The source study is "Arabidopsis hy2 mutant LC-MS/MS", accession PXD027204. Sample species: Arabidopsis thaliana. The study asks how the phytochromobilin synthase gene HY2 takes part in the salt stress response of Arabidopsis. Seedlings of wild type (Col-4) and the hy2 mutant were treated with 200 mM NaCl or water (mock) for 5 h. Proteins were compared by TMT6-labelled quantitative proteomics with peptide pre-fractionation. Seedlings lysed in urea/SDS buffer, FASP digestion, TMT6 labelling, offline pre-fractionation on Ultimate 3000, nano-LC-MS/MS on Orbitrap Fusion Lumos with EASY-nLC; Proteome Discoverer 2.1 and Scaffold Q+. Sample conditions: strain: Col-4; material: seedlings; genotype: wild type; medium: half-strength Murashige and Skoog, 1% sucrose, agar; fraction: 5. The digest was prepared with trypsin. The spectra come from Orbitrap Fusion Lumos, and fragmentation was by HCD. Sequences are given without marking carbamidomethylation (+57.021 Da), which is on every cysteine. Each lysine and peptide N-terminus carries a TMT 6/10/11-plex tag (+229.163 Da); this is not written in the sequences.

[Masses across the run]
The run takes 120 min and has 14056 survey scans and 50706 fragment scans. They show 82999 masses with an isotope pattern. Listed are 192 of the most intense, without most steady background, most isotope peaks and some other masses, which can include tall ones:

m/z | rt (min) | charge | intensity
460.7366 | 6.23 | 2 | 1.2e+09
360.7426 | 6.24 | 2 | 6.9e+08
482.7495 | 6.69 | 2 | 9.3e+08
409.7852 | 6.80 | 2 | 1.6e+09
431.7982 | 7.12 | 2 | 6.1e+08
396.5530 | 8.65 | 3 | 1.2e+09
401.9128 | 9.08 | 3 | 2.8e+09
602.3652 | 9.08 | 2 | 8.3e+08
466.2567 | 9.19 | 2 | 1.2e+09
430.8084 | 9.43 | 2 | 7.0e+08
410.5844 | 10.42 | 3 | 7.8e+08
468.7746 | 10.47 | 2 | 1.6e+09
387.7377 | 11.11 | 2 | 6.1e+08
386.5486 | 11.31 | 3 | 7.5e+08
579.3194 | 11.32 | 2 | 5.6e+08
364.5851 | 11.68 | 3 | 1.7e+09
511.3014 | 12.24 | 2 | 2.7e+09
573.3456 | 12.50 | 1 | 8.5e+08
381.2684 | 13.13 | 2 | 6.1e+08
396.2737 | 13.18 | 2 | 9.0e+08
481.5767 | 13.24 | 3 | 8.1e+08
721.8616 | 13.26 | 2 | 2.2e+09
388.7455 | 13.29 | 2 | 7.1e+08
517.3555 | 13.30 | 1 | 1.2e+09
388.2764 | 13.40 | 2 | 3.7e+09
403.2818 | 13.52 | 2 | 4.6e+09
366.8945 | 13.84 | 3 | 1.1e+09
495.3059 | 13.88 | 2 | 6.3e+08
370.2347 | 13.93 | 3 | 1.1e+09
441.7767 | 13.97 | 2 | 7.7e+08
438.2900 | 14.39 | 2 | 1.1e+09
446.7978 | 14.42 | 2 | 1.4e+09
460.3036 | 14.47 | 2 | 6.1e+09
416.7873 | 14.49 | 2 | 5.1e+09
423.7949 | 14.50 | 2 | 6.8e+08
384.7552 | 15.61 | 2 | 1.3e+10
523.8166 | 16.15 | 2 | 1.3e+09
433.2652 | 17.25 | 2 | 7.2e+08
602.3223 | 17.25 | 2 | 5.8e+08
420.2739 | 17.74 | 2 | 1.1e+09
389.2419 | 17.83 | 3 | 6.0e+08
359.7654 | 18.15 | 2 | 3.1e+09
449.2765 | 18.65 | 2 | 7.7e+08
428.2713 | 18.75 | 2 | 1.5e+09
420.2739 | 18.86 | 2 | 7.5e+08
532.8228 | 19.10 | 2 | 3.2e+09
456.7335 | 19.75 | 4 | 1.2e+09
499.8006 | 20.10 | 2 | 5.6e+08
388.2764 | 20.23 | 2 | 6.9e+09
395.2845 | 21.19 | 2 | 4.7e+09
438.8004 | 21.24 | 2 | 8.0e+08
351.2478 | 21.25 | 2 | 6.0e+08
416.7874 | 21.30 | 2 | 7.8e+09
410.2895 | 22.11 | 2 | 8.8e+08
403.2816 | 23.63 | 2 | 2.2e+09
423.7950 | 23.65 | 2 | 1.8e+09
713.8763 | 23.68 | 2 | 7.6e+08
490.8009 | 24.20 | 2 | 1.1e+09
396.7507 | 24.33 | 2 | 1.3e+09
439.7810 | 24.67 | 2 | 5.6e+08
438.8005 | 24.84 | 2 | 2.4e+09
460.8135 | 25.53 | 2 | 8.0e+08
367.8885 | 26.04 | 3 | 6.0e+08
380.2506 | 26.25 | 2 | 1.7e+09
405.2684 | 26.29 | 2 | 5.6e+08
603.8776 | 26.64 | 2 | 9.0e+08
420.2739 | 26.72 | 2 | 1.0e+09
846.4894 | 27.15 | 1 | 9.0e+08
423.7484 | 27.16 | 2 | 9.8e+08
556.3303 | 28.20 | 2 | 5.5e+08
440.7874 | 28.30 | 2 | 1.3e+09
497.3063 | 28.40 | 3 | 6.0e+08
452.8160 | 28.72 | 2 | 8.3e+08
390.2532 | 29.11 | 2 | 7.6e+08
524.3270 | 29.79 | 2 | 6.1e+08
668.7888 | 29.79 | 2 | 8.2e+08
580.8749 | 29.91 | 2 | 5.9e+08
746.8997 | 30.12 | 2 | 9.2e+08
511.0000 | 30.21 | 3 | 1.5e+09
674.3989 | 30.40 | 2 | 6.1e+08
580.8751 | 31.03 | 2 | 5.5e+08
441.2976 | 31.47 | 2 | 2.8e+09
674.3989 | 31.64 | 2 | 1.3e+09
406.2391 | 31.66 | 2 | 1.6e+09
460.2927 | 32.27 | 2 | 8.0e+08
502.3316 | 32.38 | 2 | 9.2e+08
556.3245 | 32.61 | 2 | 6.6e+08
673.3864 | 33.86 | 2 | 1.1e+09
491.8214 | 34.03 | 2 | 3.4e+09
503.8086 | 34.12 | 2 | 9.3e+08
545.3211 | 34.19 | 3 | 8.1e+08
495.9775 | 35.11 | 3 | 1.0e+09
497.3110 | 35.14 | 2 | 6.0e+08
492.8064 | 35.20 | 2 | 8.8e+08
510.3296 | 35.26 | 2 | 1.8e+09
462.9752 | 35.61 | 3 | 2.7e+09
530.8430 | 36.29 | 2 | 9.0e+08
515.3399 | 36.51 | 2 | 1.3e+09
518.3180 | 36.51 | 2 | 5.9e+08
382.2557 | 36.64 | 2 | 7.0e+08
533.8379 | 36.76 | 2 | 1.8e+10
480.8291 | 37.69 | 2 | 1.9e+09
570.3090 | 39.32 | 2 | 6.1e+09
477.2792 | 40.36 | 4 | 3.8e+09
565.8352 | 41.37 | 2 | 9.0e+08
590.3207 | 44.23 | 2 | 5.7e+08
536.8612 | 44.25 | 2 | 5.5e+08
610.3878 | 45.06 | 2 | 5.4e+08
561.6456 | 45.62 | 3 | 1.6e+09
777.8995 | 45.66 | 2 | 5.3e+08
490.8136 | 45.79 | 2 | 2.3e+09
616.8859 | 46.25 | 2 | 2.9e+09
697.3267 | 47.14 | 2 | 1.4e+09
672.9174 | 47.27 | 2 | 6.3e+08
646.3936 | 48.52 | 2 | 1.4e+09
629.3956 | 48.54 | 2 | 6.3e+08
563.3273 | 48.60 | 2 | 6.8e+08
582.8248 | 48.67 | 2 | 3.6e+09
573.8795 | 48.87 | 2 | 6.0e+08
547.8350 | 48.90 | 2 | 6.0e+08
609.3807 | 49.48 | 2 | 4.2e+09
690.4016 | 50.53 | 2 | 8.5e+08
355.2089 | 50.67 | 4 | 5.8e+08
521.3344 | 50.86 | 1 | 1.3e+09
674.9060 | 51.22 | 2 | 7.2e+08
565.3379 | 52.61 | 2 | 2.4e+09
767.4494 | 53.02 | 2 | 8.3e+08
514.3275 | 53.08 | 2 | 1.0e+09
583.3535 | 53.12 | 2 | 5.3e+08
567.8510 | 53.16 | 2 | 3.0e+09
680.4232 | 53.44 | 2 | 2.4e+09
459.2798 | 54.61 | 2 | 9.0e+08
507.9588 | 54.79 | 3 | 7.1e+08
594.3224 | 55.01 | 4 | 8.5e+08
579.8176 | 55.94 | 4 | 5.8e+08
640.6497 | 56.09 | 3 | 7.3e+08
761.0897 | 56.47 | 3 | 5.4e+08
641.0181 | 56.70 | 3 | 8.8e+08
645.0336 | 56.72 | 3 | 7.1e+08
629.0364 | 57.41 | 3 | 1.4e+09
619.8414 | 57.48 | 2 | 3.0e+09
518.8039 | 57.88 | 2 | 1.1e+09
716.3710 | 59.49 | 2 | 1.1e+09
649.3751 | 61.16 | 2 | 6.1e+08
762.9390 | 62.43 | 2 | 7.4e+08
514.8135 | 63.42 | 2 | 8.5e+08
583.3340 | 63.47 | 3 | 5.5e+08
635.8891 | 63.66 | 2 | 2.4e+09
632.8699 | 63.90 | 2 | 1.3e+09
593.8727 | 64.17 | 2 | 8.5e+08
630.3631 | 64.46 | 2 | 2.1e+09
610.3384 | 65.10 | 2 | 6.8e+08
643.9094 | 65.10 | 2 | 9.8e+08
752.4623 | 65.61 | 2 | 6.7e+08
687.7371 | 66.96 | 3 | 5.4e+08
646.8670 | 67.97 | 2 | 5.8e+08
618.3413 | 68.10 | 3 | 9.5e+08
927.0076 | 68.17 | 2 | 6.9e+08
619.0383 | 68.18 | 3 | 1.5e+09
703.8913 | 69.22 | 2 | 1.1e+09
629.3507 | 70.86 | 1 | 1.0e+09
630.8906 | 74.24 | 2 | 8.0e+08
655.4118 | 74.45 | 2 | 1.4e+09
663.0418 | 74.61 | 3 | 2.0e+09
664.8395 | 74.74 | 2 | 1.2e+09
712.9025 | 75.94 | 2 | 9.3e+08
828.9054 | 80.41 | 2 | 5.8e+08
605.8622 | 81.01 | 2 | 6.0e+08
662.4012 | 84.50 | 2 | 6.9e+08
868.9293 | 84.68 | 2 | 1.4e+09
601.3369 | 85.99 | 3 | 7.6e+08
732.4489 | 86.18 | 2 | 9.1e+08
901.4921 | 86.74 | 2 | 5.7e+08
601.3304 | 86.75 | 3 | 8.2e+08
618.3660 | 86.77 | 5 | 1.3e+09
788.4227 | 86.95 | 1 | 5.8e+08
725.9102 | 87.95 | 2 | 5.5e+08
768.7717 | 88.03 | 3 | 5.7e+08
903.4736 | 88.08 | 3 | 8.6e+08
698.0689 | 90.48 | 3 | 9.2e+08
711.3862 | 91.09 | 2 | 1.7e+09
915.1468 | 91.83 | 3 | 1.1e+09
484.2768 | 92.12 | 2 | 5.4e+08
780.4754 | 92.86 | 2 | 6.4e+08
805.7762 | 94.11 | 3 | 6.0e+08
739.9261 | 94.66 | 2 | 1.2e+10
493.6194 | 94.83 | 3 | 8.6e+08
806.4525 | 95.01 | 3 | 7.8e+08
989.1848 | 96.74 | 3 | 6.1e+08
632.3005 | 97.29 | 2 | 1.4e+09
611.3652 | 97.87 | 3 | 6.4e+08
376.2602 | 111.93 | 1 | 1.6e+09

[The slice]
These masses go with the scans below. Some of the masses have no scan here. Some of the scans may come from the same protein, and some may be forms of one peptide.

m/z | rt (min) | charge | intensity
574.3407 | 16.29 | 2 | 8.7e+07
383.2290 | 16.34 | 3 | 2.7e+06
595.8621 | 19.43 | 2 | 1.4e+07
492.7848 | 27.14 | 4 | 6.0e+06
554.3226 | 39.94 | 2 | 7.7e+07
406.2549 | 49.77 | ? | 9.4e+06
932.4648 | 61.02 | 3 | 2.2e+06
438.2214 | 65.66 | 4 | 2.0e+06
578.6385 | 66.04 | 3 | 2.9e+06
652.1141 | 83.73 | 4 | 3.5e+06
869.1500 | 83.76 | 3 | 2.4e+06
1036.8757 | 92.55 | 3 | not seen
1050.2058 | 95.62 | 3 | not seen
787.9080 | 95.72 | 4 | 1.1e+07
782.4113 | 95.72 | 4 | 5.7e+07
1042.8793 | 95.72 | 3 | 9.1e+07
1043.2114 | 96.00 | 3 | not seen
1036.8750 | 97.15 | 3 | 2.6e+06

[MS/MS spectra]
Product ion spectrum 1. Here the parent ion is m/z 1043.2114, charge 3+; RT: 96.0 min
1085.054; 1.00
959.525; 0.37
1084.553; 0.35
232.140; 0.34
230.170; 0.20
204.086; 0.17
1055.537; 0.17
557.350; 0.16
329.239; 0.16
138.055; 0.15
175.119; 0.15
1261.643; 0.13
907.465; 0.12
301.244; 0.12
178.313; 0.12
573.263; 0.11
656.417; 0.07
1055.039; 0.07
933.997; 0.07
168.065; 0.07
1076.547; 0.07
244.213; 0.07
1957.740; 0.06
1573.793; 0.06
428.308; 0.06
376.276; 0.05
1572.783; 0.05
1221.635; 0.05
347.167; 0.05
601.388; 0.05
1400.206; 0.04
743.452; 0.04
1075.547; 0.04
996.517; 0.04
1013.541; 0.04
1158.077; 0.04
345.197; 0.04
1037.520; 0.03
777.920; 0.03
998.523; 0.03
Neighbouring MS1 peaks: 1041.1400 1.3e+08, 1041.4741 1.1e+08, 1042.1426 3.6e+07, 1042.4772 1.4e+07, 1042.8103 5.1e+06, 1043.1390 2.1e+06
Peptide candidates:
- VVEVSTDPSAPSRPVDELFSVIPEDGR isolated at M+1 | 80%
- none of these | 20%
Peak labels:
1085.054; 1.00 "y20++ isotope"
959.525; 0.37 "b7+"
1084.553; 0.35 "y20++"
232.140; 0.34 "y2+"
230.170; 0.20 "tag ion"
204.086; 0.17 "?"
1055.537; 0.17 "?"
557.350; 0.16 "b3+"
329.239; 0.16 "b1+"
138.055; 0.15 "?"
175.119; 0.15 "y1+"
1261.643; 0.13 "y11+"
907.465; 0.12 "?"
301.244; 0.12 "a1+"
178.313; 0.12 "?"
573.263; 0.11 "y5+"
656.417; 0.07 "b4+"
1055.039; 0.07 "?"
933.997; 0.07 "?"
168.065; 0.07 "?"
1076.547; 0.07 "?"
244.213; 0.07 "?"
1957.740; 0.06 "?"
1573.793; 0.06 "y14+ isotope"
428.308; 0.06 "b2+"
376.276; 0.05 "?"
1572.783; 0.05 "y14+"
1221.635; 0.05 "?"
347.167; 0.05 "y3+"
601.388; 0.05 "?"
1400.206; 0.04 "?"
743.452; 0.04 "b5+"
1075.547; 0.04 "y20-H2O++"
996.517; 0.04 "?"
1013.541; 0.04 "?"
1158.077; 0.04 "?"
345.197; 0.04 "?"
1037.520; 0.03 "?"
777.920; 0.03 "b13++"
998.523; 0.03 "?"

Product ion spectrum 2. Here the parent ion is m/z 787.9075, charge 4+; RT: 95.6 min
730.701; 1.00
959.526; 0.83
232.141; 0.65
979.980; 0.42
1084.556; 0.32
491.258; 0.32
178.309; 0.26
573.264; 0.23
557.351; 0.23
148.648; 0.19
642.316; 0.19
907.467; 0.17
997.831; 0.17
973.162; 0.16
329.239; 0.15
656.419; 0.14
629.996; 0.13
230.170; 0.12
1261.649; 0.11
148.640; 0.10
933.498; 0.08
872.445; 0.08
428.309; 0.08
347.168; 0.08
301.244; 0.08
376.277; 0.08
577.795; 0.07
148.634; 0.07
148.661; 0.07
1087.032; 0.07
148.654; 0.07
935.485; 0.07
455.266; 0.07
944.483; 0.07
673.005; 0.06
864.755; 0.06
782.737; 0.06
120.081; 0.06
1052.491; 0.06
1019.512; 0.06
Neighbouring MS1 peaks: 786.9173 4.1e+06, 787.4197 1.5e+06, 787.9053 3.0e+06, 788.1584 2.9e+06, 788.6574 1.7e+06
Peptide candidates: unidentified

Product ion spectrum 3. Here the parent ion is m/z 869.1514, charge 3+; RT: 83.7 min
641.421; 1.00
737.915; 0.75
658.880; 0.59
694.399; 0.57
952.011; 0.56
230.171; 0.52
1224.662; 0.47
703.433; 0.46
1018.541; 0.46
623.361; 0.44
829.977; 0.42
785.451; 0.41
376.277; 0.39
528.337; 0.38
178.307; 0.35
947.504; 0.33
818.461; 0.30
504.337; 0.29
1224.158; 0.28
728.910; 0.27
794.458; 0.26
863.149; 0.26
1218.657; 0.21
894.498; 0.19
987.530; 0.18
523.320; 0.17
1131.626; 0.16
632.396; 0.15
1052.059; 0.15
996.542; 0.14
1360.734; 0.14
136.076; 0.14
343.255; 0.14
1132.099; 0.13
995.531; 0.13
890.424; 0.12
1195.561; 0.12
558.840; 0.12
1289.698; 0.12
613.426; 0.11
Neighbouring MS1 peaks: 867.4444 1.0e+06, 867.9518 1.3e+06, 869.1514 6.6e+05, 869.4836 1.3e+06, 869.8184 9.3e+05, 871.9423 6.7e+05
Peptide candidates:
- LSEKEAEAASLAEDAQQK | 99%
Peak labels:
641.421; 1.00 "?"
737.915; 0.75 "b10++"
658.880; 0.59 "b8++"
694.399; 0.57 "b9++"
952.011; 0.56 "b14++"
230.171; 0.52 "tag ion"
1224.662; 0.47 "?"
703.433; 0.46 "y4+"
1018.541; 0.46 "y7+"
623.361; 0.44 "b7++"
829.977; 0.42 "b12++"
785.451; 0.41 "b11-H2O++"
376.277; 0.39 "y1+"
528.337; 0.38 "?"
178.307; 0.35 "?"
947.504; 0.33 "y6+"
818.461; 0.30 "y5+"
504.337; 0.29 "y2+"
1224.158; 0.28 "?"
728.910; 0.27 "b10-H2O++"
794.458; 0.26 "b11++"
863.149; 0.26 "p-H2O+++"
1218.657; 0.21 "y9+"
894.498; 0.19 "b13++"
987.530; 0.18 "b15++"
523.320; 0.17 "b5++"
1131.626; 0.16 "y8+"
632.396; 0.15 "y3+"
1052.059; 0.15 "?"
996.542; 0.14 "?"
1360.734; 0.14 "y11+"
136.076; 0.14 "?"
343.255; 0.14 "b1+"
1132.099; 0.13 "y17++"
995.531; 0.13 "?"
890.424; 0.12 "?"
1195.561; 0.12 "?"
558.840; 0.12 "b6++"
1289.698; 0.12 "y10+"
613.426; 0.11 "?"

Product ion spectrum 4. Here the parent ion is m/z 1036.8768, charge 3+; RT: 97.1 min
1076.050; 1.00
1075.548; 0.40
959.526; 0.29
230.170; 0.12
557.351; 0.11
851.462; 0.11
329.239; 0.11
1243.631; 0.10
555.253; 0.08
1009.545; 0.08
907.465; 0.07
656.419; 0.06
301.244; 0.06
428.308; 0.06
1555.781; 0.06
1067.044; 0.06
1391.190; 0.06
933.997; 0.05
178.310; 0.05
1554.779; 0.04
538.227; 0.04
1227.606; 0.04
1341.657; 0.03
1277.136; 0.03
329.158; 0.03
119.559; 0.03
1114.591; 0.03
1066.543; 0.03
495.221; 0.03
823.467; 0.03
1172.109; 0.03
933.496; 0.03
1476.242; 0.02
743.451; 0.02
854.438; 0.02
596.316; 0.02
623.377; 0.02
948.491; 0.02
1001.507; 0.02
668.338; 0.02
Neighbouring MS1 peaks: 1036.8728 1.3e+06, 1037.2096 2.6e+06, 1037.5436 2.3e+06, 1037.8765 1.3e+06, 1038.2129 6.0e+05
Peptide candidates:
- VVEVSTDPSAPSRPVDELFSVIPED[Dehydrated]GR | 80%
- none of these | 20%
Peak labels:
1076.050; 1.00 "y20++ isotope"
1075.548; 0.40 "y20++"
959.526; 0.29 "b7+"
230.170; 0.12 "tag ion"
557.351; 0.11 "b3+"
851.462; 0.11 "?"
329.239; 0.11 "b1+"
1243.631; 0.10 "y11+"
555.253; 0.08 "y5+"
1009.545; 0.08 "?"
907.465; 0.07 "?"
656.419; 0.06 "b4+"
301.244; 0.06 "a1+"
428.308; 0.06 "b2+"
1555.781; 0.06 "y14+ isotope"
1067.044; 0.06 "y20-NH3++"
1391.190; 0.06 "?"
933.997; 0.05 "b16++ isotope"
178.310; 0.05 "?"
1554.779; 0.04 "y14+"
538.227; 0.04 "y5-NH3+"
1227.606; 0.04 "?"
1341.657; 0.03 "?"
1277.136; 0.03 "?"
329.158; 0.03 "y3+"
119.559; 0.03 "?"
1114.591; 0.03 "y10+"
1066.543; 0.03 "y20-H2O++"
495.221; 0.03 "?"
823.467; 0.03 "?"
1172.109; 0.03 "?"
933.496; 0.03 "b16++"
1476.242; 0.02 "?"
743.451; 0.02 "b5+"
854.438; 0.02 "y8+"
596.316; 0.02 "int. PSAPSR"
623.377; 0.02 "?"
948.491; 0.02 "?"
1001.507; 0.02 "y9+"
668.338; 0.02 "y6+"

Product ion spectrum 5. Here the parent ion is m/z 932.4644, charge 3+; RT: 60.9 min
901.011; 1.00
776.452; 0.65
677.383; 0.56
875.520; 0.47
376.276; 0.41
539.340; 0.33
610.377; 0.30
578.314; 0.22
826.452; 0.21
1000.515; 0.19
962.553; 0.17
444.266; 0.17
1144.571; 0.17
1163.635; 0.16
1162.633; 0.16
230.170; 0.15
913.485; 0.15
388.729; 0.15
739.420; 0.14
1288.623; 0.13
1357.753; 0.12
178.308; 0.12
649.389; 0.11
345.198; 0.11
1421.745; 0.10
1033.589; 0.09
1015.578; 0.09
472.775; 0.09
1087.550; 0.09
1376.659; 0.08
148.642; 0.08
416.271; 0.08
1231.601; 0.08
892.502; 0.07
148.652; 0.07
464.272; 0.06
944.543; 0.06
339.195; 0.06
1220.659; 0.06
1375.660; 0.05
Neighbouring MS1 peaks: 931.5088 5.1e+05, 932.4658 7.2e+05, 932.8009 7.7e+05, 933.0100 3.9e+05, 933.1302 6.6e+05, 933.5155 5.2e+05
Peptide candidates:
- AYNVVVSAEGSNSGSGSSSSEAYK | 99%
Peak labels:
901.011; 1.00 "?"
776.452; 0.65 "b5+"
677.383; 0.56 "b4+"
875.520; 0.47 "b6+"
376.276; 0.41 "y1+"
539.340; 0.33 "y2+"
610.377; 0.30 "y3+"
578.314; 0.22 "b3+"
826.452; 0.21 "y5+"
1000.515; 0.19 "y7+"
962.553; 0.17 "b7+"
444.266; 0.17 "?"
1144.571; 0.17 "y9+"
1163.635; 0.16 "b9+ isotope"
1162.633; 0.16 "b9+"
230.170; 0.15 "tag ion"
913.485; 0.15 "y6+"
388.729; 0.15 "?"
739.420; 0.14 "y4+"
1288.623; 0.13 "y11+"
1357.753; 0.12 "?"
178.308; 0.12 "?"
649.389; 0.11 "a4+"
345.198; 0.11 "?"
1421.745; 0.10 "?"
1033.589; 0.09 "b8+"
1015.578; 0.09 "b8-H2O+"
472.775; 0.09 "?"
1087.550; 0.09 "y8+"
1376.659; 0.08 "y12+ isotope"
148.642; 0.08 "?"
416.271; 0.08 "?"
1231.601; 0.08 "y10+"
892.502; 0.07 "?"
148.652; 0.07 "?"
464.272; 0.06 "b2+"
944.543; 0.06 "b7-H2O+"
339.195; 0.06 "?"
1220.659; 0.06 "?"
1375.660; 0.05 "y12+"

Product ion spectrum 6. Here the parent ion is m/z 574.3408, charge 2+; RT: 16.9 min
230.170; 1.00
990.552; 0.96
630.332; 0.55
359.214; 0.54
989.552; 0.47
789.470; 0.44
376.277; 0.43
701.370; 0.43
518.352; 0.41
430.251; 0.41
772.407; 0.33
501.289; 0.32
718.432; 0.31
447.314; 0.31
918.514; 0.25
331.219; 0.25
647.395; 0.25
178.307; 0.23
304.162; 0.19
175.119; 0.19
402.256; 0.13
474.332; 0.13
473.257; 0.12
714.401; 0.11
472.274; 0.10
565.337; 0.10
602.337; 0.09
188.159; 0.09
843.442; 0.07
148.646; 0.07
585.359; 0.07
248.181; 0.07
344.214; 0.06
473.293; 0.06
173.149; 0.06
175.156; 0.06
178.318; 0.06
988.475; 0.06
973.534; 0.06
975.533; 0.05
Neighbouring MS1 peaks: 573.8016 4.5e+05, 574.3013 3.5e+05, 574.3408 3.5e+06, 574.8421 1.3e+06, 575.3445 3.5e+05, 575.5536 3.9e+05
Peptide candidates:
- EAAEAAK | 99%
Peak labels:
230.170; 1.00 "tag ion"
990.552; 0.96 "?"
630.332; 0.55 "b4+"
359.214; 0.54 "b1+"
989.552; 0.47 "?"
789.470; 0.44 "y6+"
376.277; 0.43 "y1+"
701.370; 0.43 "b5+"
518.352; 0.41 "y3+"
430.251; 0.41 "b2+"
772.407; 0.33 "b6+"
501.289; 0.32 "b3+"
718.432; 0.31 "y5+"
447.314; 0.31 "y2+"
918.514; 0.25 "?"
331.219; 0.25 "a1+"
647.395; 0.25 "y4+"
178.307; 0.23 "?"
304.162; 0.19 "?"
175.119; 0.19 "?"
402.256; 0.13 "a2+"
474.332; 0.13 "?"
473.257; 0.12 "?"
714.401; 0.11 "?"
472.274; 0.10 "?"
565.337; 0.10 "p-H2O++"
602.337; 0.09 "a4+"
188.159; 0.09 "?"
843.442; 0.07 "?"
148.646; 0.07 "?"
585.359; 0.07 "?"
248.181; 0.07 "?"
344.214; 0.06 "?"
473.293; 0.06 "a3+"
173.149; 0.06 "?"
175.156; 0.06 "?"
178.318; 0.06 "?"
988.475; 0.06 "?"
973.534; 0.06 "?"
975.533; 0.05 "?"

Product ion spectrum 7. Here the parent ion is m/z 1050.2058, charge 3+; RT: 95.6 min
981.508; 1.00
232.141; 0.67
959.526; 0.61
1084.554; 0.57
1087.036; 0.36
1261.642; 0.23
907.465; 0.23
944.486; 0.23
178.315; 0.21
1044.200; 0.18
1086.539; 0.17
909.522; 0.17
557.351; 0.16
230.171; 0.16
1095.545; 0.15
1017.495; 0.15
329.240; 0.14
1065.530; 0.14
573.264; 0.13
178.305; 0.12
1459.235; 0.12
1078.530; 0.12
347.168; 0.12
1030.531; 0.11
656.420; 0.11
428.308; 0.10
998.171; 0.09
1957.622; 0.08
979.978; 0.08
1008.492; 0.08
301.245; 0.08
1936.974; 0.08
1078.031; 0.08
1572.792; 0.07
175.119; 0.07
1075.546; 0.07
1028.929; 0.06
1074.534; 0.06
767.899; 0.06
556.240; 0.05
Peptide candidates:
- VVEVSTDPSAPSRPVDELFSVIPEDGR with a sodium ion in place of a proton (+21.982 Da); the site is not settled | 40%
- none of these | 60%
Peak labels:
981.508; 1.00 "b7+"
232.141; 0.67 "y2+"
959.526; 0.61 "?"
1084.554; 0.57 "y20++"
1087.036; 0.36 "?"
1261.642; 0.23 "y11+"
907.465; 0.23 "?"
944.486; 0.23 "b16++"
178.315; 0.21 "?"
1044.200; 0.18 "p-H2O+++"
1086.539; 0.17 "?"
909.522; 0.17 "?"
557.351; 0.16 "b3+"
230.171; 0.16 "tag ion"
1095.545; 0.15 "?"
1017.495; 0.15 "?"
329.240; 0.14 "b1+"
1065.530; 0.14 "?"
573.264; 0.13 "y5+"
178.305; 0.12 "?"
1459.235; 0.12 "b25++"
1078.530; 0.12 "?"
347.168; 0.12 "y3+"
1030.531; 0.11 "?"
656.420; 0.11 "b4+"
428.308; 0.10 "b2+"
998.171; 0.09 "?"
1957.622; 0.08 "?"
979.978; 0.08 "?"
1008.492; 0.08 "?"
301.245; 0.08 "a1+"
1936.974; 0.08 "?"
1078.031; 0.08 "?"
1572.792; 0.07 "y14+"
175.119; 0.07 "y1+"
1075.546; 0.07 "y20-H2O++"
1028.929; 0.06 "?"
1074.534; 0.06 "?"
767.899; 0.06 "?"
556.240; 0.05 "y5-NH3+"

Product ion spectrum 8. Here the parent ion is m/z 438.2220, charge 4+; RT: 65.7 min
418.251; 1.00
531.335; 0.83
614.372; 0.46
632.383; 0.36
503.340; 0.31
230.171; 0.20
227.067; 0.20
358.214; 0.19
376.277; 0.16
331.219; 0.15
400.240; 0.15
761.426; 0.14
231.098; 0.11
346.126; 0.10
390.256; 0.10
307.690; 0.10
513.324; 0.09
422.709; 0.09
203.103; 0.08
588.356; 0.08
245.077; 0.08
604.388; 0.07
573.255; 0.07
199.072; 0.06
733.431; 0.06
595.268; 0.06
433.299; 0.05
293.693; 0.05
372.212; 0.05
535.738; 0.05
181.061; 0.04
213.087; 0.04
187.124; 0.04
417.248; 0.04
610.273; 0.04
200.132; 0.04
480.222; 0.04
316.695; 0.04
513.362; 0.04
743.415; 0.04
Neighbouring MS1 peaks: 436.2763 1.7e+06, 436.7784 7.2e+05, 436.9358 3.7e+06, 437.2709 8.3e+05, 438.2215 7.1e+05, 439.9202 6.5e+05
Peptide candidates:
- TSLTEDFSPEK, carrying a calcium ion in place of two protons (+37.947 Da) at an undetermined site | 90%
Peak labels:
418.251; 1.00 "b2+"
531.335; 0.83 "b3+"
614.372; 0.46 "b4-H2O+"
632.383; 0.36 "b4+"
503.340; 0.31 "a3+"
230.171; 0.20 "tag ion"
227.067; 0.20 "?"
358.214; 0.19 "?"
376.277; 0.16 "y1+"
331.219; 0.15 "b1+"
400.240; 0.15 "b2-H2O+"
761.426; 0.14 "b5+"
231.098; 0.11 "int. TE"
346.126; 0.10 "?"
390.256; 0.10 "a2+"
307.690; 0.10 "?"
513.324; 0.09 "b3-H2O+"
422.709; 0.09 "?"
203.103; 0.08 "int. TE-CO"
588.356; 0.08 "?"
245.077; 0.08 "?"
604.388; 0.07 "a4+"
573.255; 0.07 "?"
199.072; 0.06 "?"
733.431; 0.06 "a5+"
595.268; 0.06 "?"
433.299; 0.05 "?"
293.693; 0.05 "?"
372.212; 0.05 "?"
535.738; 0.05 "?"
181.061; 0.04 "?"
213.087; 0.04 "int. TE-H2O"
187.124; 0.04 "?"
417.248; 0.04 "?"
610.273; 0.04 "y8++"
200.132; 0.04 "?"
480.222; 0.04 "?"
316.695; 0.04 "?"
513.362; 0.04 "?"
743.415; 0.04 "b5-H2O+"

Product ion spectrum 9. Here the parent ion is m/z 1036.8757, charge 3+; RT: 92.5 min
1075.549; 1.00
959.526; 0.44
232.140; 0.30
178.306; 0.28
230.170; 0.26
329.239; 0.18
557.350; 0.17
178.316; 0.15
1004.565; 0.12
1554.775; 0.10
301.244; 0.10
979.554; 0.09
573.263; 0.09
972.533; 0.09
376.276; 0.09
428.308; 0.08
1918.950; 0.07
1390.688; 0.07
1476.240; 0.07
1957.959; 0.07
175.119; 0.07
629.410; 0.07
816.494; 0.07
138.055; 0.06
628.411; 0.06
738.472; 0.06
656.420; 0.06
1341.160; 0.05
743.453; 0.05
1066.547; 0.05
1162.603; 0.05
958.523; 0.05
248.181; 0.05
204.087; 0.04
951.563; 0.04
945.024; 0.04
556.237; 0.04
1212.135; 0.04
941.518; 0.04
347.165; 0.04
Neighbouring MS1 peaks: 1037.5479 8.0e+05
Peptide candidates:
- VVEVSTDPSAPSRPVD[Dehydrated]ELFSVIPEDGR | 45%
- VVEVSTDPSAPSRPVDELFS[Dehydrated]VIPEDGR | 25%
- VVEVSTDPSAPSRPVDE[Dehydrated]LFSVIPEDGR | 10%
- none of these | 20%
Peak labels (top candidate):
1075.549; 1.00 "y20++"
959.526; 0.44 "b7+"
232.140; 0.30 "y2+"
178.306; 0.28 "?"
230.170; 0.26 "tag ion"
329.239; 0.18 "b1+"
557.350; 0.17 "b3+"
178.316; 0.15 "?"
1004.565; 0.12 "?"
1554.775; 0.10 "y14+"
301.244; 0.10 "a1+"
979.554; 0.09 "?"
573.263; 0.09 "y5+"
972.533; 0.09 "?"
376.276; 0.09 "?"
428.308; 0.08 "b2+"
1918.950; 0.07 "?"
1390.688; 0.07 "y26++"
1476.240; 0.07 "?"
1957.959; 0.07 "?"
175.119; 0.07 "y1+"
629.410; 0.07 "?"
816.494; 0.07 "?"
138.055; 0.06 "?"
628.411; 0.06 "?"
738.472; 0.06 "?"
656.420; 0.06 "b4+"
1341.160; 0.05 "y25++"
743.453; 0.05 "b5+"
1066.547; 0.05 "y20-H2O++"
1162.603; 0.05 "b20++"
958.523; 0.05 "?"
248.181; 0.05 "?"
204.087; 0.04 "?"
951.563; 0.04 "?"
945.024; 0.04 "?"
556.237; 0.04 "y5-NH3+"
1212.135; 0.04 "b21++"
941.518; 0.04 "b7-H2O+"
347.165; 0.04 "y3+"

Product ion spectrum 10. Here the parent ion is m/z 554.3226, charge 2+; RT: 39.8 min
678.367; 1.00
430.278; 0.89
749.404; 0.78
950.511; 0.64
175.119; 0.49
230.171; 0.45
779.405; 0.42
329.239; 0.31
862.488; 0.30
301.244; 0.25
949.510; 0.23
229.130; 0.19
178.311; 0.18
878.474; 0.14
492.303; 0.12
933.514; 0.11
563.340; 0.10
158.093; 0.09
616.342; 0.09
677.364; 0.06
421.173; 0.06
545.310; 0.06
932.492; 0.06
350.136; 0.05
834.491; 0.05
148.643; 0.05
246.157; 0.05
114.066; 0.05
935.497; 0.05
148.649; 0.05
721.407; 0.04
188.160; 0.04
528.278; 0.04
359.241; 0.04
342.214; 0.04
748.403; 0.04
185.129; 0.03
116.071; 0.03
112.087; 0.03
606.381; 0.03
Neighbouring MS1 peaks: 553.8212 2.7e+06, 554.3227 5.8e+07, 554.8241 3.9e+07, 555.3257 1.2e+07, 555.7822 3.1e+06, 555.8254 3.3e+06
Peptide candidates:
- VYADAIAR | 99%
Peak labels:
678.367; 1.00 "b4+"
430.278; 0.89 "y4+"
749.404; 0.78 "b5+"
950.511; 0.64 "?"
175.119; 0.49 "y1+"
230.171; 0.45 "tag ion"
779.405; 0.42 "y7+"
329.239; 0.31 "b1+"
862.488; 0.30 "b6+"
301.244; 0.25 "a1+"
949.510; 0.23 "?"
229.130; 0.19 "y2-NH3+"
178.311; 0.18 "?"
878.474; 0.14 "?"
492.303; 0.12 "b2+"
933.514; 0.11 "?"
563.340; 0.10 "b3+"
158.093; 0.09 "y1-NH3+"
616.342; 0.09 "y6+"
677.364; 0.06 "?"
421.173; 0.06 "int. YADA"
545.310; 0.06 "y5+"
932.492; 0.06 "?"
350.136; 0.05 "int. YAD"
834.491; 0.05 "a6+"
148.643; 0.05 "?"
246.157; 0.05 "y2+"
114.066; 0.05 "?"
935.497; 0.05 "?"
148.649; 0.05 "?"
721.407; 0.04 "a5+"
188.160; 0.04 "?"
528.278; 0.04 "y5-NH3+"
359.241; 0.04 "y3+"
342.214; 0.04 "y3-NH3+"
748.403; 0.04 "?"
185.129; 0.03 "int. AI"
116.071; 0.03 "?"
112.087; 0.03 "immonium R-NH3"
606.381; 0.03 "?"

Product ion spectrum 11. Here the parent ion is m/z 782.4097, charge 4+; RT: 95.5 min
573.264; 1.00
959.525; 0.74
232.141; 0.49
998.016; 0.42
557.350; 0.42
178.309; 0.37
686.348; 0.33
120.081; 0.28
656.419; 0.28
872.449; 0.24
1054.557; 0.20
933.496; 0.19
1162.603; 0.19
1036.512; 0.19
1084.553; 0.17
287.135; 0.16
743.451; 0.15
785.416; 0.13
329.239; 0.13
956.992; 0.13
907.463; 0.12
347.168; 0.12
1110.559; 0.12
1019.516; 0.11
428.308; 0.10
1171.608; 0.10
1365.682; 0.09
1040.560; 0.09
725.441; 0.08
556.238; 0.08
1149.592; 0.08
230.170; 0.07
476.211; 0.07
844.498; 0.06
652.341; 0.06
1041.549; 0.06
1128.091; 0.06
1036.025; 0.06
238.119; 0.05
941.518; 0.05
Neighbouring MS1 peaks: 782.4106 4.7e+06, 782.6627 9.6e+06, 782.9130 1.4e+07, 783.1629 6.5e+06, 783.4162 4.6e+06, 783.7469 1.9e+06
Peptide candidates:
- VVEVSTDPSAPSRPVDELFSVIPEDGR | 99%
Peak labels:
573.264; 1.00 "y5+"
959.525; 0.74 "b7+"
232.141; 0.49 "y2+"
998.016; 0.42 "b17++"
557.350; 0.42 "b3+"
178.309; 0.37 "?"
686.348; 0.33 "y6+"
120.081; 0.28 "immonium F"
656.419; 0.28 "b4+"
872.449; 0.24 "y8+"
1054.557; 0.20 "b18++"
933.496; 0.19 "b16++"
1162.603; 0.19 "b20-H2O++"
1036.512; 0.19 "?"
1084.553; 0.17 "y20++"
287.135; 0.16 "y5++"
743.451; 0.15 "b5+"
785.416; 0.13 "y7+"
329.239; 0.13 "b1+"
956.992; 0.13 "y17++"
907.463; 0.12 "?"
347.168; 0.12 "y3+"
1110.559; 0.12 "?"
1019.516; 0.11 "y9+"
428.308; 0.10 "b2+"
1171.608; 0.10 "b20++"
1365.682; 0.09 "?"
1040.560; 0.09 "?"
725.441; 0.08 "b5-H2O+"
556.238; 0.08 "y5-NH3+"
1149.592; 0.08 "?"
230.170; 0.07 "tag ion"
476.211; 0.07 "y4+"
844.498; 0.06 "b6+"
652.341; 0.06 "int. PSRPVD"
1041.549; 0.06 "?"
1128.091; 0.06 "b19++"
1036.025; 0.06 "y19++"
238.119; 0.05 "?"
941.518; 0.05 "b7-H2O+"

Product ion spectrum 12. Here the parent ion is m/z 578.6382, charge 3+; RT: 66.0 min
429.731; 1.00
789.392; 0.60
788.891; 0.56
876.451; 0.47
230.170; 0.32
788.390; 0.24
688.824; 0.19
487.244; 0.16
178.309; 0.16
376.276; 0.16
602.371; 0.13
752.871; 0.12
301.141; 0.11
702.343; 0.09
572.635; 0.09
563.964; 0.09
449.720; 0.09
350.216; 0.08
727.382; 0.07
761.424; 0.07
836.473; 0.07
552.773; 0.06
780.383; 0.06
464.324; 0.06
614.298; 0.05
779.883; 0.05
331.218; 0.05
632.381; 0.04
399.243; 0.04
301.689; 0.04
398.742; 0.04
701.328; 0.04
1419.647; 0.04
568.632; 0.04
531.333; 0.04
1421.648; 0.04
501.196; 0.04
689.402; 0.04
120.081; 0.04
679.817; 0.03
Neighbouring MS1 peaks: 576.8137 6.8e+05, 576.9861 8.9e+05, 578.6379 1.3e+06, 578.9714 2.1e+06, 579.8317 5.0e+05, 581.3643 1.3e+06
Compared with scan 8, the neutral mass is about 15.97 Da lighter. The peaks in common include that scan's b1+, b3+, b4+, b5+ and y1+.
Peptide candidates:
- TSLTEDFSPEK plus a sodium ion in place of a proton (+21.982 Da), site not determined | 90%
Peak labels:
429.731; 1.00 "?"
789.392; 0.60 "?"
788.891; 0.56 "?"
876.451; 0.47 "?"
230.170; 0.32 "tag ion"
788.390; 0.24 "?"
688.824; 0.19 "?"
487.244; 0.16 "y6++"
178.309; 0.16 "?"
376.276; 0.16 "y1+"
602.371; 0.13 "y3+"
752.871; 0.12 "?"
301.141; 0.11 "?"
702.343; 0.09 "y10++"
572.635; 0.09 "p-H2O+++"
563.964; 0.09 "?"
449.720; 0.09 "?"
350.216; 0.08 "?"
727.382; 0.07 "?"
761.424; 0.07 "b5+"
836.473; 0.07 "y5+"
552.773; 0.06 "?"
780.383; 0.06 "?"
464.324; 0.06 "?"
614.298; 0.05 "?"
779.883; 0.05 "?"
331.218; 0.05 "b1+"
632.381; 0.04 "b4+"
399.243; 0.04 "?"
301.689; 0.04 "y3++"
398.742; 0.04 "?"
701.328; 0.04 "?"
1419.647; 0.04 "?"
568.632; 0.04 "?"
531.333; 0.04 "b3+"
1421.648; 0.04 "?"
501.196; 0.04 "?"
689.402; 0.04 "y4+"
120.081; 0.04 "immonium F"
679.817; 0.03 "?"

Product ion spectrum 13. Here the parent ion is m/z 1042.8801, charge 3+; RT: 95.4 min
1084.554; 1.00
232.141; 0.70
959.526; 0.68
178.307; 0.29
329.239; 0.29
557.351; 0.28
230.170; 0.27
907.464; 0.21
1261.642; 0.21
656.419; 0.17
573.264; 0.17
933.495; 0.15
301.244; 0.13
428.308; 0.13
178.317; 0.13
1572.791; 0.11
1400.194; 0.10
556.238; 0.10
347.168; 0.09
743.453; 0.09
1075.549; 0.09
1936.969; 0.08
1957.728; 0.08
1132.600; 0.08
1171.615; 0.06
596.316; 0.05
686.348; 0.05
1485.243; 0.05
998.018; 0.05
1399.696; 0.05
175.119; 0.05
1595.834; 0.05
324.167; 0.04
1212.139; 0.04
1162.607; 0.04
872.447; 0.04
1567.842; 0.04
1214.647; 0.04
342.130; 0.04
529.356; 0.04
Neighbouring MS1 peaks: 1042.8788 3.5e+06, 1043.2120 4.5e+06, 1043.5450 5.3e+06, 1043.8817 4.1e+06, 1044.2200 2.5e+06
The same neutral mass as scan 11, at another charge and at about the same time. Recurring here: scan 11's b17++, b20++, y2+, y3+, y5+, y6+, y8+ and y20++.
Peptide candidates:
- VVEVSTDPSAPSRPVDELFSVIPEDGR | 99%
Peak labels:
1084.554; 1.00 "y20++"
232.141; 0.70 "y2+"
959.526; 0.68 "b7+"
178.307; 0.29 "?"
329.239; 0.29 "b1+"
557.351; 0.28 "b3+"
230.170; 0.27 "tag ion"
907.464; 0.21 "?"
1261.642; 0.21 "y11+"
656.419; 0.17 "b4+"
573.264; 0.17 "y5+"
933.495; 0.15 "b16++"
301.244; 0.13 "a1+"
428.308; 0.13 "b2+"
178.317; 0.13 "?"
1572.791; 0.11 "y14+"
1400.194; 0.10 "y26++ isotope"
556.238; 0.10 "y5-NH3+"
347.168; 0.09 "y3+"
743.453; 0.09 "b5+"
1075.549; 0.09 "y20-H2O++"
1936.969; 0.08 "?"
1957.728; 0.08 "?"
1132.600; 0.08 "y10+"
1171.615; 0.06 "b20++"
596.316; 0.05 "int. PSAPSR"
686.348; 0.05 "y6+"
1485.243; 0.05 "?"
998.018; 0.05 "b17++"
1399.696; 0.05 "y26++"
175.119; 0.05 "y1+"
1595.834; 0.05 "?"
324.167; 0.04 "?"
1212.139; 0.04 "b21-H2O++"
1162.607; 0.04 "b20-H2O++"
872.447; 0.04 "y8+"
1567.842; 0.04 "?"
1214.647; 0.04 "b10+"
342.130; 0.04 "int. PED"
529.356; 0.04 "a3+"

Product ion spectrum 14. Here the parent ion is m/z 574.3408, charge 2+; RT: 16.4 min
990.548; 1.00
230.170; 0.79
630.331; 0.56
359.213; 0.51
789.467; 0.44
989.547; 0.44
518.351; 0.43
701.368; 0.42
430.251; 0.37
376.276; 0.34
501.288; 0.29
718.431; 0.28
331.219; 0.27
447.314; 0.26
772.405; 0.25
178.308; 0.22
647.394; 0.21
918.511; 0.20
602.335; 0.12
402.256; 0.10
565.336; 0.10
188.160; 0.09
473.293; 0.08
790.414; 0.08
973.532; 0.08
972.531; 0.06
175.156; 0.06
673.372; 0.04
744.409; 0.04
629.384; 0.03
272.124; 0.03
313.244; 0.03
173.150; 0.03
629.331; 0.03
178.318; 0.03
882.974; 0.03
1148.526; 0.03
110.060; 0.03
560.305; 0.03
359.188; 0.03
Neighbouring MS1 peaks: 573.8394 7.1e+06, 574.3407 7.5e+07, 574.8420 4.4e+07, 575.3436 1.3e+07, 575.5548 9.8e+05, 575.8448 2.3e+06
The same precursor as scan 6. Recurring here: scan 6's b5+, b6+, y1+, y2+, y3+, y4+, y5+ and y6+.
Peptide candidates:
- EAAEAAK | 99%
Peak labels:
990.548; 1.00 "?"
230.170; 0.79 "tag ion"
630.331; 0.56 "b4+"
359.213; 0.51 "b1+"
789.467; 0.44 "y6+"
989.547; 0.44 "?"
518.351; 0.43 "y3+"
701.368; 0.42 "b5+"
430.251; 0.37 "b2+"
376.276; 0.34 "y1+"
501.288; 0.29 "b3+"
718.431; 0.28 "y5+"
331.219; 0.27 "a1+"
447.314; 0.26 "y2+"
772.405; 0.25 "b6+"
178.308; 0.22 "?"
647.394; 0.21 "y4+"
918.511; 0.20 "?"
602.335; 0.12 "a4+"
402.256; 0.10 "a2+"
565.336; 0.10 "p-H2O++"
188.160; 0.09 "?"
473.293; 0.08 "a3+"
790.414; 0.08 "?"
973.532; 0.08 "?"
972.531; 0.06 "?"
175.156; 0.06 "?"
673.372; 0.04 "a5+"
744.409; 0.04 "a6+"
629.384; 0.03 "y4-H2O+"
272.124; 0.03 "int. AAE"
313.244; 0.03 "?"
173.150; 0.03 "?"
629.331; 0.03 "?"
178.318; 0.03 "?"
882.974; 0.03 "?"
1148.526; 0.03 "?"
110.060; 0.03 "?"
560.305; 0.03 "?"
359.188; 0.03 "?"

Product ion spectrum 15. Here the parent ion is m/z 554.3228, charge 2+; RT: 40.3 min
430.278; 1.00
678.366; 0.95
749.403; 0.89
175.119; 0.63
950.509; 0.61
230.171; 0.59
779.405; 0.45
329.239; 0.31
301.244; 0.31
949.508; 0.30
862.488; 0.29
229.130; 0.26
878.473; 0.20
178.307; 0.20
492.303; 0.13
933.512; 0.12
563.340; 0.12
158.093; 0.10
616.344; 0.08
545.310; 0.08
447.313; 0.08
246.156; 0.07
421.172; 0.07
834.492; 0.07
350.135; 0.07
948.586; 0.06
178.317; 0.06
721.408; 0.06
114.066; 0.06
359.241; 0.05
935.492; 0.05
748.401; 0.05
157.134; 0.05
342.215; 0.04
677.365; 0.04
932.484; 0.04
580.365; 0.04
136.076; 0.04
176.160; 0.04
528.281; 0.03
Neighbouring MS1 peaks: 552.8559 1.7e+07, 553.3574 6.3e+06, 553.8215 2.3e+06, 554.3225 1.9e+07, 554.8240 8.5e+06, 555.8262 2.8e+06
The same precursor as scan 10. Recurring here: that scan's b6+, y1+, y2+, y3+, y4+, y5+, y6+ and y7+.
Peptide candidates:
- VYADAIAR | 99%
Peak labels:
430.278; 1.00 "y4+"
678.366; 0.95 "b4+"
749.403; 0.89 "b5+"
175.119; 0.63 "y1+"
950.509; 0.61 "?"
230.171; 0.59 "tag ion"
779.405; 0.45 "y7+"
329.239; 0.31 "b1+"
301.244; 0.31 "a1+"
949.508; 0.30 "?"
862.488; 0.29 "b6+"
229.130; 0.26 "y2-NH3+"
878.473; 0.20 "?"
178.307; 0.20 "?"
492.303; 0.13 "b2+"
933.512; 0.12 "?"
563.340; 0.12 "b3+"
158.093; 0.10 "y1-NH3+"
616.344; 0.08 "y6+"
545.310; 0.08 "y5+"
447.313; 0.08 "?"
246.156; 0.07 "y2+"
421.172; 0.07 "int. YADA"
834.492; 0.07 "a6+"
350.135; 0.07 "int. YAD"
948.586; 0.06 "?"
178.317; 0.06 "?"
721.408; 0.06 "a5+"
114.066; 0.06 "?"
359.241; 0.05 "y3+"
935.492; 0.05 "?"
748.401; 0.05 "?"
157.134; 0.05 "?"
342.215; 0.04 "y3-NH3+"
677.365; 0.04 "?"
932.484; 0.04 "?"
580.365; 0.04 "?"
136.076; 0.04 "immonium Y"
176.160; 0.04 "?"
528.281; 0.03 "y5-NH3+"

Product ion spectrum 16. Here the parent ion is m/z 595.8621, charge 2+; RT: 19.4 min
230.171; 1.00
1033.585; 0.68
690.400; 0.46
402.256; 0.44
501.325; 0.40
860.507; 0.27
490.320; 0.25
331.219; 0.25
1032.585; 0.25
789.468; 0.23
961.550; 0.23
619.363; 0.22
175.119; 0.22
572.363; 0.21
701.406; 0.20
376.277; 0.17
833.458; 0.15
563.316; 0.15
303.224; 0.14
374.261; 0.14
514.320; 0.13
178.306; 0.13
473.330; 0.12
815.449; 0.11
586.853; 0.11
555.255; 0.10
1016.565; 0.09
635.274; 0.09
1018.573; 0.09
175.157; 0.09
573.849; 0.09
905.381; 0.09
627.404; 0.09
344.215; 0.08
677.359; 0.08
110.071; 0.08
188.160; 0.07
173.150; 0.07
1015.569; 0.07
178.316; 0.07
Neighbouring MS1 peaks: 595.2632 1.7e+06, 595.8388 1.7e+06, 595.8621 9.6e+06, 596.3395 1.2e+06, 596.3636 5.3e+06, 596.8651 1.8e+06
Peptide candidates:
- TAVAENK | 99%
Peak labels:
230.171; 1.00 "tag ion"
1033.585; 0.68 "?"
690.400; 0.46 "y4+"
402.256; 0.44 "b2+"
501.325; 0.40 "b3+"
860.507; 0.27 "y6+"
490.320; 0.25 "y2+"
331.219; 0.25 "b1+"
1032.585; 0.25 "?"
789.468; 0.23 "y5+"
961.550; 0.23 "?"
619.363; 0.22 "y3+"
175.119; 0.22 "?"
572.363; 0.21 "b4+"
701.406; 0.20 "b5+"
376.277; 0.17 "y1+"
833.458; 0.15 "?"
563.316; 0.15 "?"
303.224; 0.14 "a1+"
374.261; 0.14 "a2+"
514.320; 0.13 "?"
178.306; 0.13 "?"
473.330; 0.12 "a3+"
815.449; 0.11 "b6+"
586.853; 0.11 "p-H2O++"
555.255; 0.10 "?"
1016.565; 0.09 "?"
635.274; 0.09 "?"
1018.573; 0.09 "?"
175.157; 0.09 "?"
573.849; 0.09 "?"
905.381; 0.09 "?"
627.404; 0.09 "?"
344.215; 0.08 "?"
677.359; 0.08 "?"
110.071; 0.08 "?"
188.160; 0.07 "?"
173.150; 0.07 "?"
1015.569; 0.07 "?"
178.316; 0.07 "?"

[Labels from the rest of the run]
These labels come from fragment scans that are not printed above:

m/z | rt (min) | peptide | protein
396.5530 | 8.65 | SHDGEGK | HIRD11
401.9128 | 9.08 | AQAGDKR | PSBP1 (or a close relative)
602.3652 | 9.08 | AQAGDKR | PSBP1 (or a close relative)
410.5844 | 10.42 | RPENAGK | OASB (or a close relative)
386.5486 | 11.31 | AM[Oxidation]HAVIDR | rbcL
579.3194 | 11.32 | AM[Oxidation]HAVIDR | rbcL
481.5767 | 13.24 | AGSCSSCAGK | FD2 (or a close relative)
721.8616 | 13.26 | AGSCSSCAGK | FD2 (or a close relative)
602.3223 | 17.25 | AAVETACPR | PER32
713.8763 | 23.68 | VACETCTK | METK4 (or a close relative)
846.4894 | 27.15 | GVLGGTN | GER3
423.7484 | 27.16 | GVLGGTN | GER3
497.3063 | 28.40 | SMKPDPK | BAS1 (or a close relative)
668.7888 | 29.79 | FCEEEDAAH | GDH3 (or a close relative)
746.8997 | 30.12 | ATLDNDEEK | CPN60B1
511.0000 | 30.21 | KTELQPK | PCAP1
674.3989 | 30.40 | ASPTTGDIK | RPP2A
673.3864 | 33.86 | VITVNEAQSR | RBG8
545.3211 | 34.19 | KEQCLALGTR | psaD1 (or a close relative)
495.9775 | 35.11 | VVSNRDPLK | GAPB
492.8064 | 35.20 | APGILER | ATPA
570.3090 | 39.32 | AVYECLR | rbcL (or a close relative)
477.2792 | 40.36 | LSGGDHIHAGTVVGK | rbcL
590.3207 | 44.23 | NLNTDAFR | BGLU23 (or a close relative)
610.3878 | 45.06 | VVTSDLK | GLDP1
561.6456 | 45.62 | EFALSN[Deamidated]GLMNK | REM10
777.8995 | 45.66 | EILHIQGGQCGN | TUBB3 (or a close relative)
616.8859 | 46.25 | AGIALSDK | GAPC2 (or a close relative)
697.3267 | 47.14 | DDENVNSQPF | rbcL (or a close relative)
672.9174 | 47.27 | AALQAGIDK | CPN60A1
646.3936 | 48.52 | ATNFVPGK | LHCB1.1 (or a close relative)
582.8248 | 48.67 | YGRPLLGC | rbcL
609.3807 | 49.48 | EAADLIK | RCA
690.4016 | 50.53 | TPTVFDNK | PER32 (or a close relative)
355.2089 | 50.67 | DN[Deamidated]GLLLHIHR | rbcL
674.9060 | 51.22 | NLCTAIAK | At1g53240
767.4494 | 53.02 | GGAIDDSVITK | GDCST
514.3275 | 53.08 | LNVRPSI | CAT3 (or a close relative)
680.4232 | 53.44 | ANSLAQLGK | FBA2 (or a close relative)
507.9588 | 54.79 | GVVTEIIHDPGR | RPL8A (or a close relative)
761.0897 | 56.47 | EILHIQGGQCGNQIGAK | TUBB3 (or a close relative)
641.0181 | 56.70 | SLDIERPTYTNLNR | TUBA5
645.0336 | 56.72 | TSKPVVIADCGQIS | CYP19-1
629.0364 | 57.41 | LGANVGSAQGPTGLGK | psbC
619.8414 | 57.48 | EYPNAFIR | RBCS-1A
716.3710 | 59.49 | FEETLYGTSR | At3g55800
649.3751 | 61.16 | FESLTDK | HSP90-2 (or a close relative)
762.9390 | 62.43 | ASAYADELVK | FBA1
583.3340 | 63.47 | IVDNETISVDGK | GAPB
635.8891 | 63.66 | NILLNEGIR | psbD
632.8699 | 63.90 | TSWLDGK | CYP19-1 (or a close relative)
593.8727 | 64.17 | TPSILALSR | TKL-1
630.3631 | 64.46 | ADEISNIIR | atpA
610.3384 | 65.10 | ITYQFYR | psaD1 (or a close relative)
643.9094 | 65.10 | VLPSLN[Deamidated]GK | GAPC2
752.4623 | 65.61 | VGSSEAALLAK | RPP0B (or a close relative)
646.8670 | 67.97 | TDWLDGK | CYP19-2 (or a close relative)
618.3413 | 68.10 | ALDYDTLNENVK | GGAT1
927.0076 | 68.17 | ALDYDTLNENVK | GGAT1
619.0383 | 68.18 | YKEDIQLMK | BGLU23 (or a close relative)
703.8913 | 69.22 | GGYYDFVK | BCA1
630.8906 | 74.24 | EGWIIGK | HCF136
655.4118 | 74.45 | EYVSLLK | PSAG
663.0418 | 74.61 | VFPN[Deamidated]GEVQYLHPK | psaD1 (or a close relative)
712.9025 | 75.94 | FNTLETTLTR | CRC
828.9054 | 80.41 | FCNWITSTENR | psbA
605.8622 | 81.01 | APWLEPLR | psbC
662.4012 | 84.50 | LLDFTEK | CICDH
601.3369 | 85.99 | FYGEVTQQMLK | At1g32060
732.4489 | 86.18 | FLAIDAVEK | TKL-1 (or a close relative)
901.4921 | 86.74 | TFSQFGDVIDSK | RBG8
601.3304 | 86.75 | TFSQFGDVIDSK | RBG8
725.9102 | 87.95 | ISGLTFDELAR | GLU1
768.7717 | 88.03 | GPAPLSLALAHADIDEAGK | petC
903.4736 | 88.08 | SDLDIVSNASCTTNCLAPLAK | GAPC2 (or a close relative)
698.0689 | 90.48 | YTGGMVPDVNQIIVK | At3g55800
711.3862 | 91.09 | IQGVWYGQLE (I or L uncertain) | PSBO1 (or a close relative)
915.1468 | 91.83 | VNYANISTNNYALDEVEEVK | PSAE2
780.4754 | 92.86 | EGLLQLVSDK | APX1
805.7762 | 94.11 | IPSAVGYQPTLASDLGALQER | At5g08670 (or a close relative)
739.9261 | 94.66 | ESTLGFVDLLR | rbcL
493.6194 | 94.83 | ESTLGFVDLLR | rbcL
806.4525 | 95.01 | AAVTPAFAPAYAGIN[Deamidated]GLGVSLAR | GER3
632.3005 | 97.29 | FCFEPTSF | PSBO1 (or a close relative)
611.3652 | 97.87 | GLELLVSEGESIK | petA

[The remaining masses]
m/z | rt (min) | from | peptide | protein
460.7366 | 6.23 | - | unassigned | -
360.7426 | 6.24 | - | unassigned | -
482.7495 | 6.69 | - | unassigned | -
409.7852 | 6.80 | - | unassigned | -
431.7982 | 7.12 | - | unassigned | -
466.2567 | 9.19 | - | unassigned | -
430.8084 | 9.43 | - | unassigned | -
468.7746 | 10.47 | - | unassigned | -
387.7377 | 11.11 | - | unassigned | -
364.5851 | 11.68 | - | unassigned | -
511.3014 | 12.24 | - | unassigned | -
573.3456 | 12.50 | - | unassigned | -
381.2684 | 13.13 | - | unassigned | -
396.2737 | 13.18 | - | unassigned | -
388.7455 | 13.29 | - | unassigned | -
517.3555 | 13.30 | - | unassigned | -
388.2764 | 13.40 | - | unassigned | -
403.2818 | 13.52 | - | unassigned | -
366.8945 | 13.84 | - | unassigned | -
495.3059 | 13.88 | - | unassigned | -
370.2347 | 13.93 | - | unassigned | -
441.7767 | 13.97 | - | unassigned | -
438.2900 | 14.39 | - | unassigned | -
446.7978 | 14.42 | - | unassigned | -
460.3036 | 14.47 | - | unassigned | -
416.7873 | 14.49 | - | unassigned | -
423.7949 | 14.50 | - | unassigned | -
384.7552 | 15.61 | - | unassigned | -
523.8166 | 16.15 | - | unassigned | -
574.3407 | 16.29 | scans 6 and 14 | EAAEAAK | PTAC16 (or a close relative)
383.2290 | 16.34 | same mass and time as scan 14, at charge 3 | EAAEAAK | PTAC16 (or a close relative)
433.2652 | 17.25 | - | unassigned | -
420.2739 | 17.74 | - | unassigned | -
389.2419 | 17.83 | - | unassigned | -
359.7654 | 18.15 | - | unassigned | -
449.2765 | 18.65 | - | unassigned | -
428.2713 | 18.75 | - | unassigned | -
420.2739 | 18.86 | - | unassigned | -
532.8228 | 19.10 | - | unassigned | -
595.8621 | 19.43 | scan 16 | TAVAENK | PTAC16
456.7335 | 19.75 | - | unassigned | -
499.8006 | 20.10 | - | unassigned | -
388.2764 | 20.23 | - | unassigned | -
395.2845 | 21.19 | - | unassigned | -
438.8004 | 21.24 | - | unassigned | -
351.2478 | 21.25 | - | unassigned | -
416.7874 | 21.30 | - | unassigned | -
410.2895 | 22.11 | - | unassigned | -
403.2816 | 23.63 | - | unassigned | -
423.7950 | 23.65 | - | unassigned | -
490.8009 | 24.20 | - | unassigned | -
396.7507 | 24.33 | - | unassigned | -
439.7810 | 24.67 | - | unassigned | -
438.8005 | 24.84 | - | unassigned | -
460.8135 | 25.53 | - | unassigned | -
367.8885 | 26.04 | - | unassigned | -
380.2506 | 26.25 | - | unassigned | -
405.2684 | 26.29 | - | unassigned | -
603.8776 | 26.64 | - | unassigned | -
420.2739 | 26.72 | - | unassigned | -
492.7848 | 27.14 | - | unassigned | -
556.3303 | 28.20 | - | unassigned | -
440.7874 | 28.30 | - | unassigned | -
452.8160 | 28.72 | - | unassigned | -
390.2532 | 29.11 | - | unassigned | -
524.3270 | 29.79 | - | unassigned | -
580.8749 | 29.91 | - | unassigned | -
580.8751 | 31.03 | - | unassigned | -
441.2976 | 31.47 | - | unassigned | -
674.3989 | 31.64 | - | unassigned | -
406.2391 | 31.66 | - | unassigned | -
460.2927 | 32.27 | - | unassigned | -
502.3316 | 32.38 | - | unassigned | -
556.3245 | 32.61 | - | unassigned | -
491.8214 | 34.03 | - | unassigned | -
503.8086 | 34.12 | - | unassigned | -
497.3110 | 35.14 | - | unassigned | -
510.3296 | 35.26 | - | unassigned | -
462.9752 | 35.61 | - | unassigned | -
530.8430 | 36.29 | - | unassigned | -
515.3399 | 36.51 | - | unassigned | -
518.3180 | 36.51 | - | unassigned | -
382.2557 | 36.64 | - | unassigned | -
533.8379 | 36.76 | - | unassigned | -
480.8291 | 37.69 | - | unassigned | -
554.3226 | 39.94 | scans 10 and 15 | VYADAIAR | PTAC16
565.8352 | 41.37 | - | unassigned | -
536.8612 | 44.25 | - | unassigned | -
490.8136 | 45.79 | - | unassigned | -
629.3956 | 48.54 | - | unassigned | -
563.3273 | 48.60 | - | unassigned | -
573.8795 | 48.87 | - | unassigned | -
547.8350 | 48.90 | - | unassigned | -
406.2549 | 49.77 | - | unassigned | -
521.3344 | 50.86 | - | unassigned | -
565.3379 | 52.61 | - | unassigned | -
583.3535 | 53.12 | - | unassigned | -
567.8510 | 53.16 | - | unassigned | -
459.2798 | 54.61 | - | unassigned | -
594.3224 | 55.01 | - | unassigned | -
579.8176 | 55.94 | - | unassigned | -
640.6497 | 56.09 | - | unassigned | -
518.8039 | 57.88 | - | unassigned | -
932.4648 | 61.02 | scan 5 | AYNVVVSAEGSNSGSGSSSSEAYK | PTAC16
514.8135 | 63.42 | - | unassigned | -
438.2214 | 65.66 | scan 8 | TSLTEDFSPEK with a calcium ion in place of two protons (+37.947 Da); the site is not settled | PTAC16
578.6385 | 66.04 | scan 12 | TSLTEDFSPEK + a sodium ion in place of a proton (+21.982 Da) (site open) | PTAC16
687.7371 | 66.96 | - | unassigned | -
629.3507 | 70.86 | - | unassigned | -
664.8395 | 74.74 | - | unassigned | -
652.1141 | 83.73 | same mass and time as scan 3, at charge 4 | LSEKEAEAASLAEDAQQK | PTAC16
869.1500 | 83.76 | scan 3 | LSEKEAEAASLAEDAQQK | PTAC16
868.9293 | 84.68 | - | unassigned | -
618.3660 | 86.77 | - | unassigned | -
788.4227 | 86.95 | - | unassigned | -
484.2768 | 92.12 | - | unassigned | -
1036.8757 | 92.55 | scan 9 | VVEVSTDPSAPSRPVD[Dehydrated]ELFSVIPEDGR (only a guess) | PTAC16, if the peptide is right
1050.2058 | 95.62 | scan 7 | VVEVSTDPSAPSRPVDELFSVIPEDGR with a sodium ion in place of a proton (+21.982 Da); the site is not settled (only a guess) | PTAC16, if the peptide is right
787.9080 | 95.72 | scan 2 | unassigned | -
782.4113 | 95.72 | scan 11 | VVEVSTDPSAPSRPVDELFSVIPEDGR | PTAC16
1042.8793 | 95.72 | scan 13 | VVEVSTDPSAPSRPVDELFSVIPEDGR | PTAC16
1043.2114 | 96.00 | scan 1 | VVEVSTDPSAPSRPVDELFSVIPEDGR isolated at M+1 (uncertain) | PTAC16, if the peptide is right
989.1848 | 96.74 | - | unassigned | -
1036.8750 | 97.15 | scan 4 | VVEVSTDPSAPSRPVDELFSVIPED[Dehydrated]GR (uncertain) | PTAC16, if the peptide is right
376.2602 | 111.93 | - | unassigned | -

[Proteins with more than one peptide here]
- Scans 3, 5, 6, 8, 10, 11, 12, 13, 14, 15 and 16: 7 peptides of Protein PLASTID TRANSCRIPTIONALLY ACTIVE 16, chloroplastic (PTAC16, Q9STF2). These scans cover residues 261-295, 312-345, 348-355, 371-377 and 386-403 of its 510 residues. 1 of the peptides could also come from a close relative. Scans 1, 4, 7 and 9 may belong here too.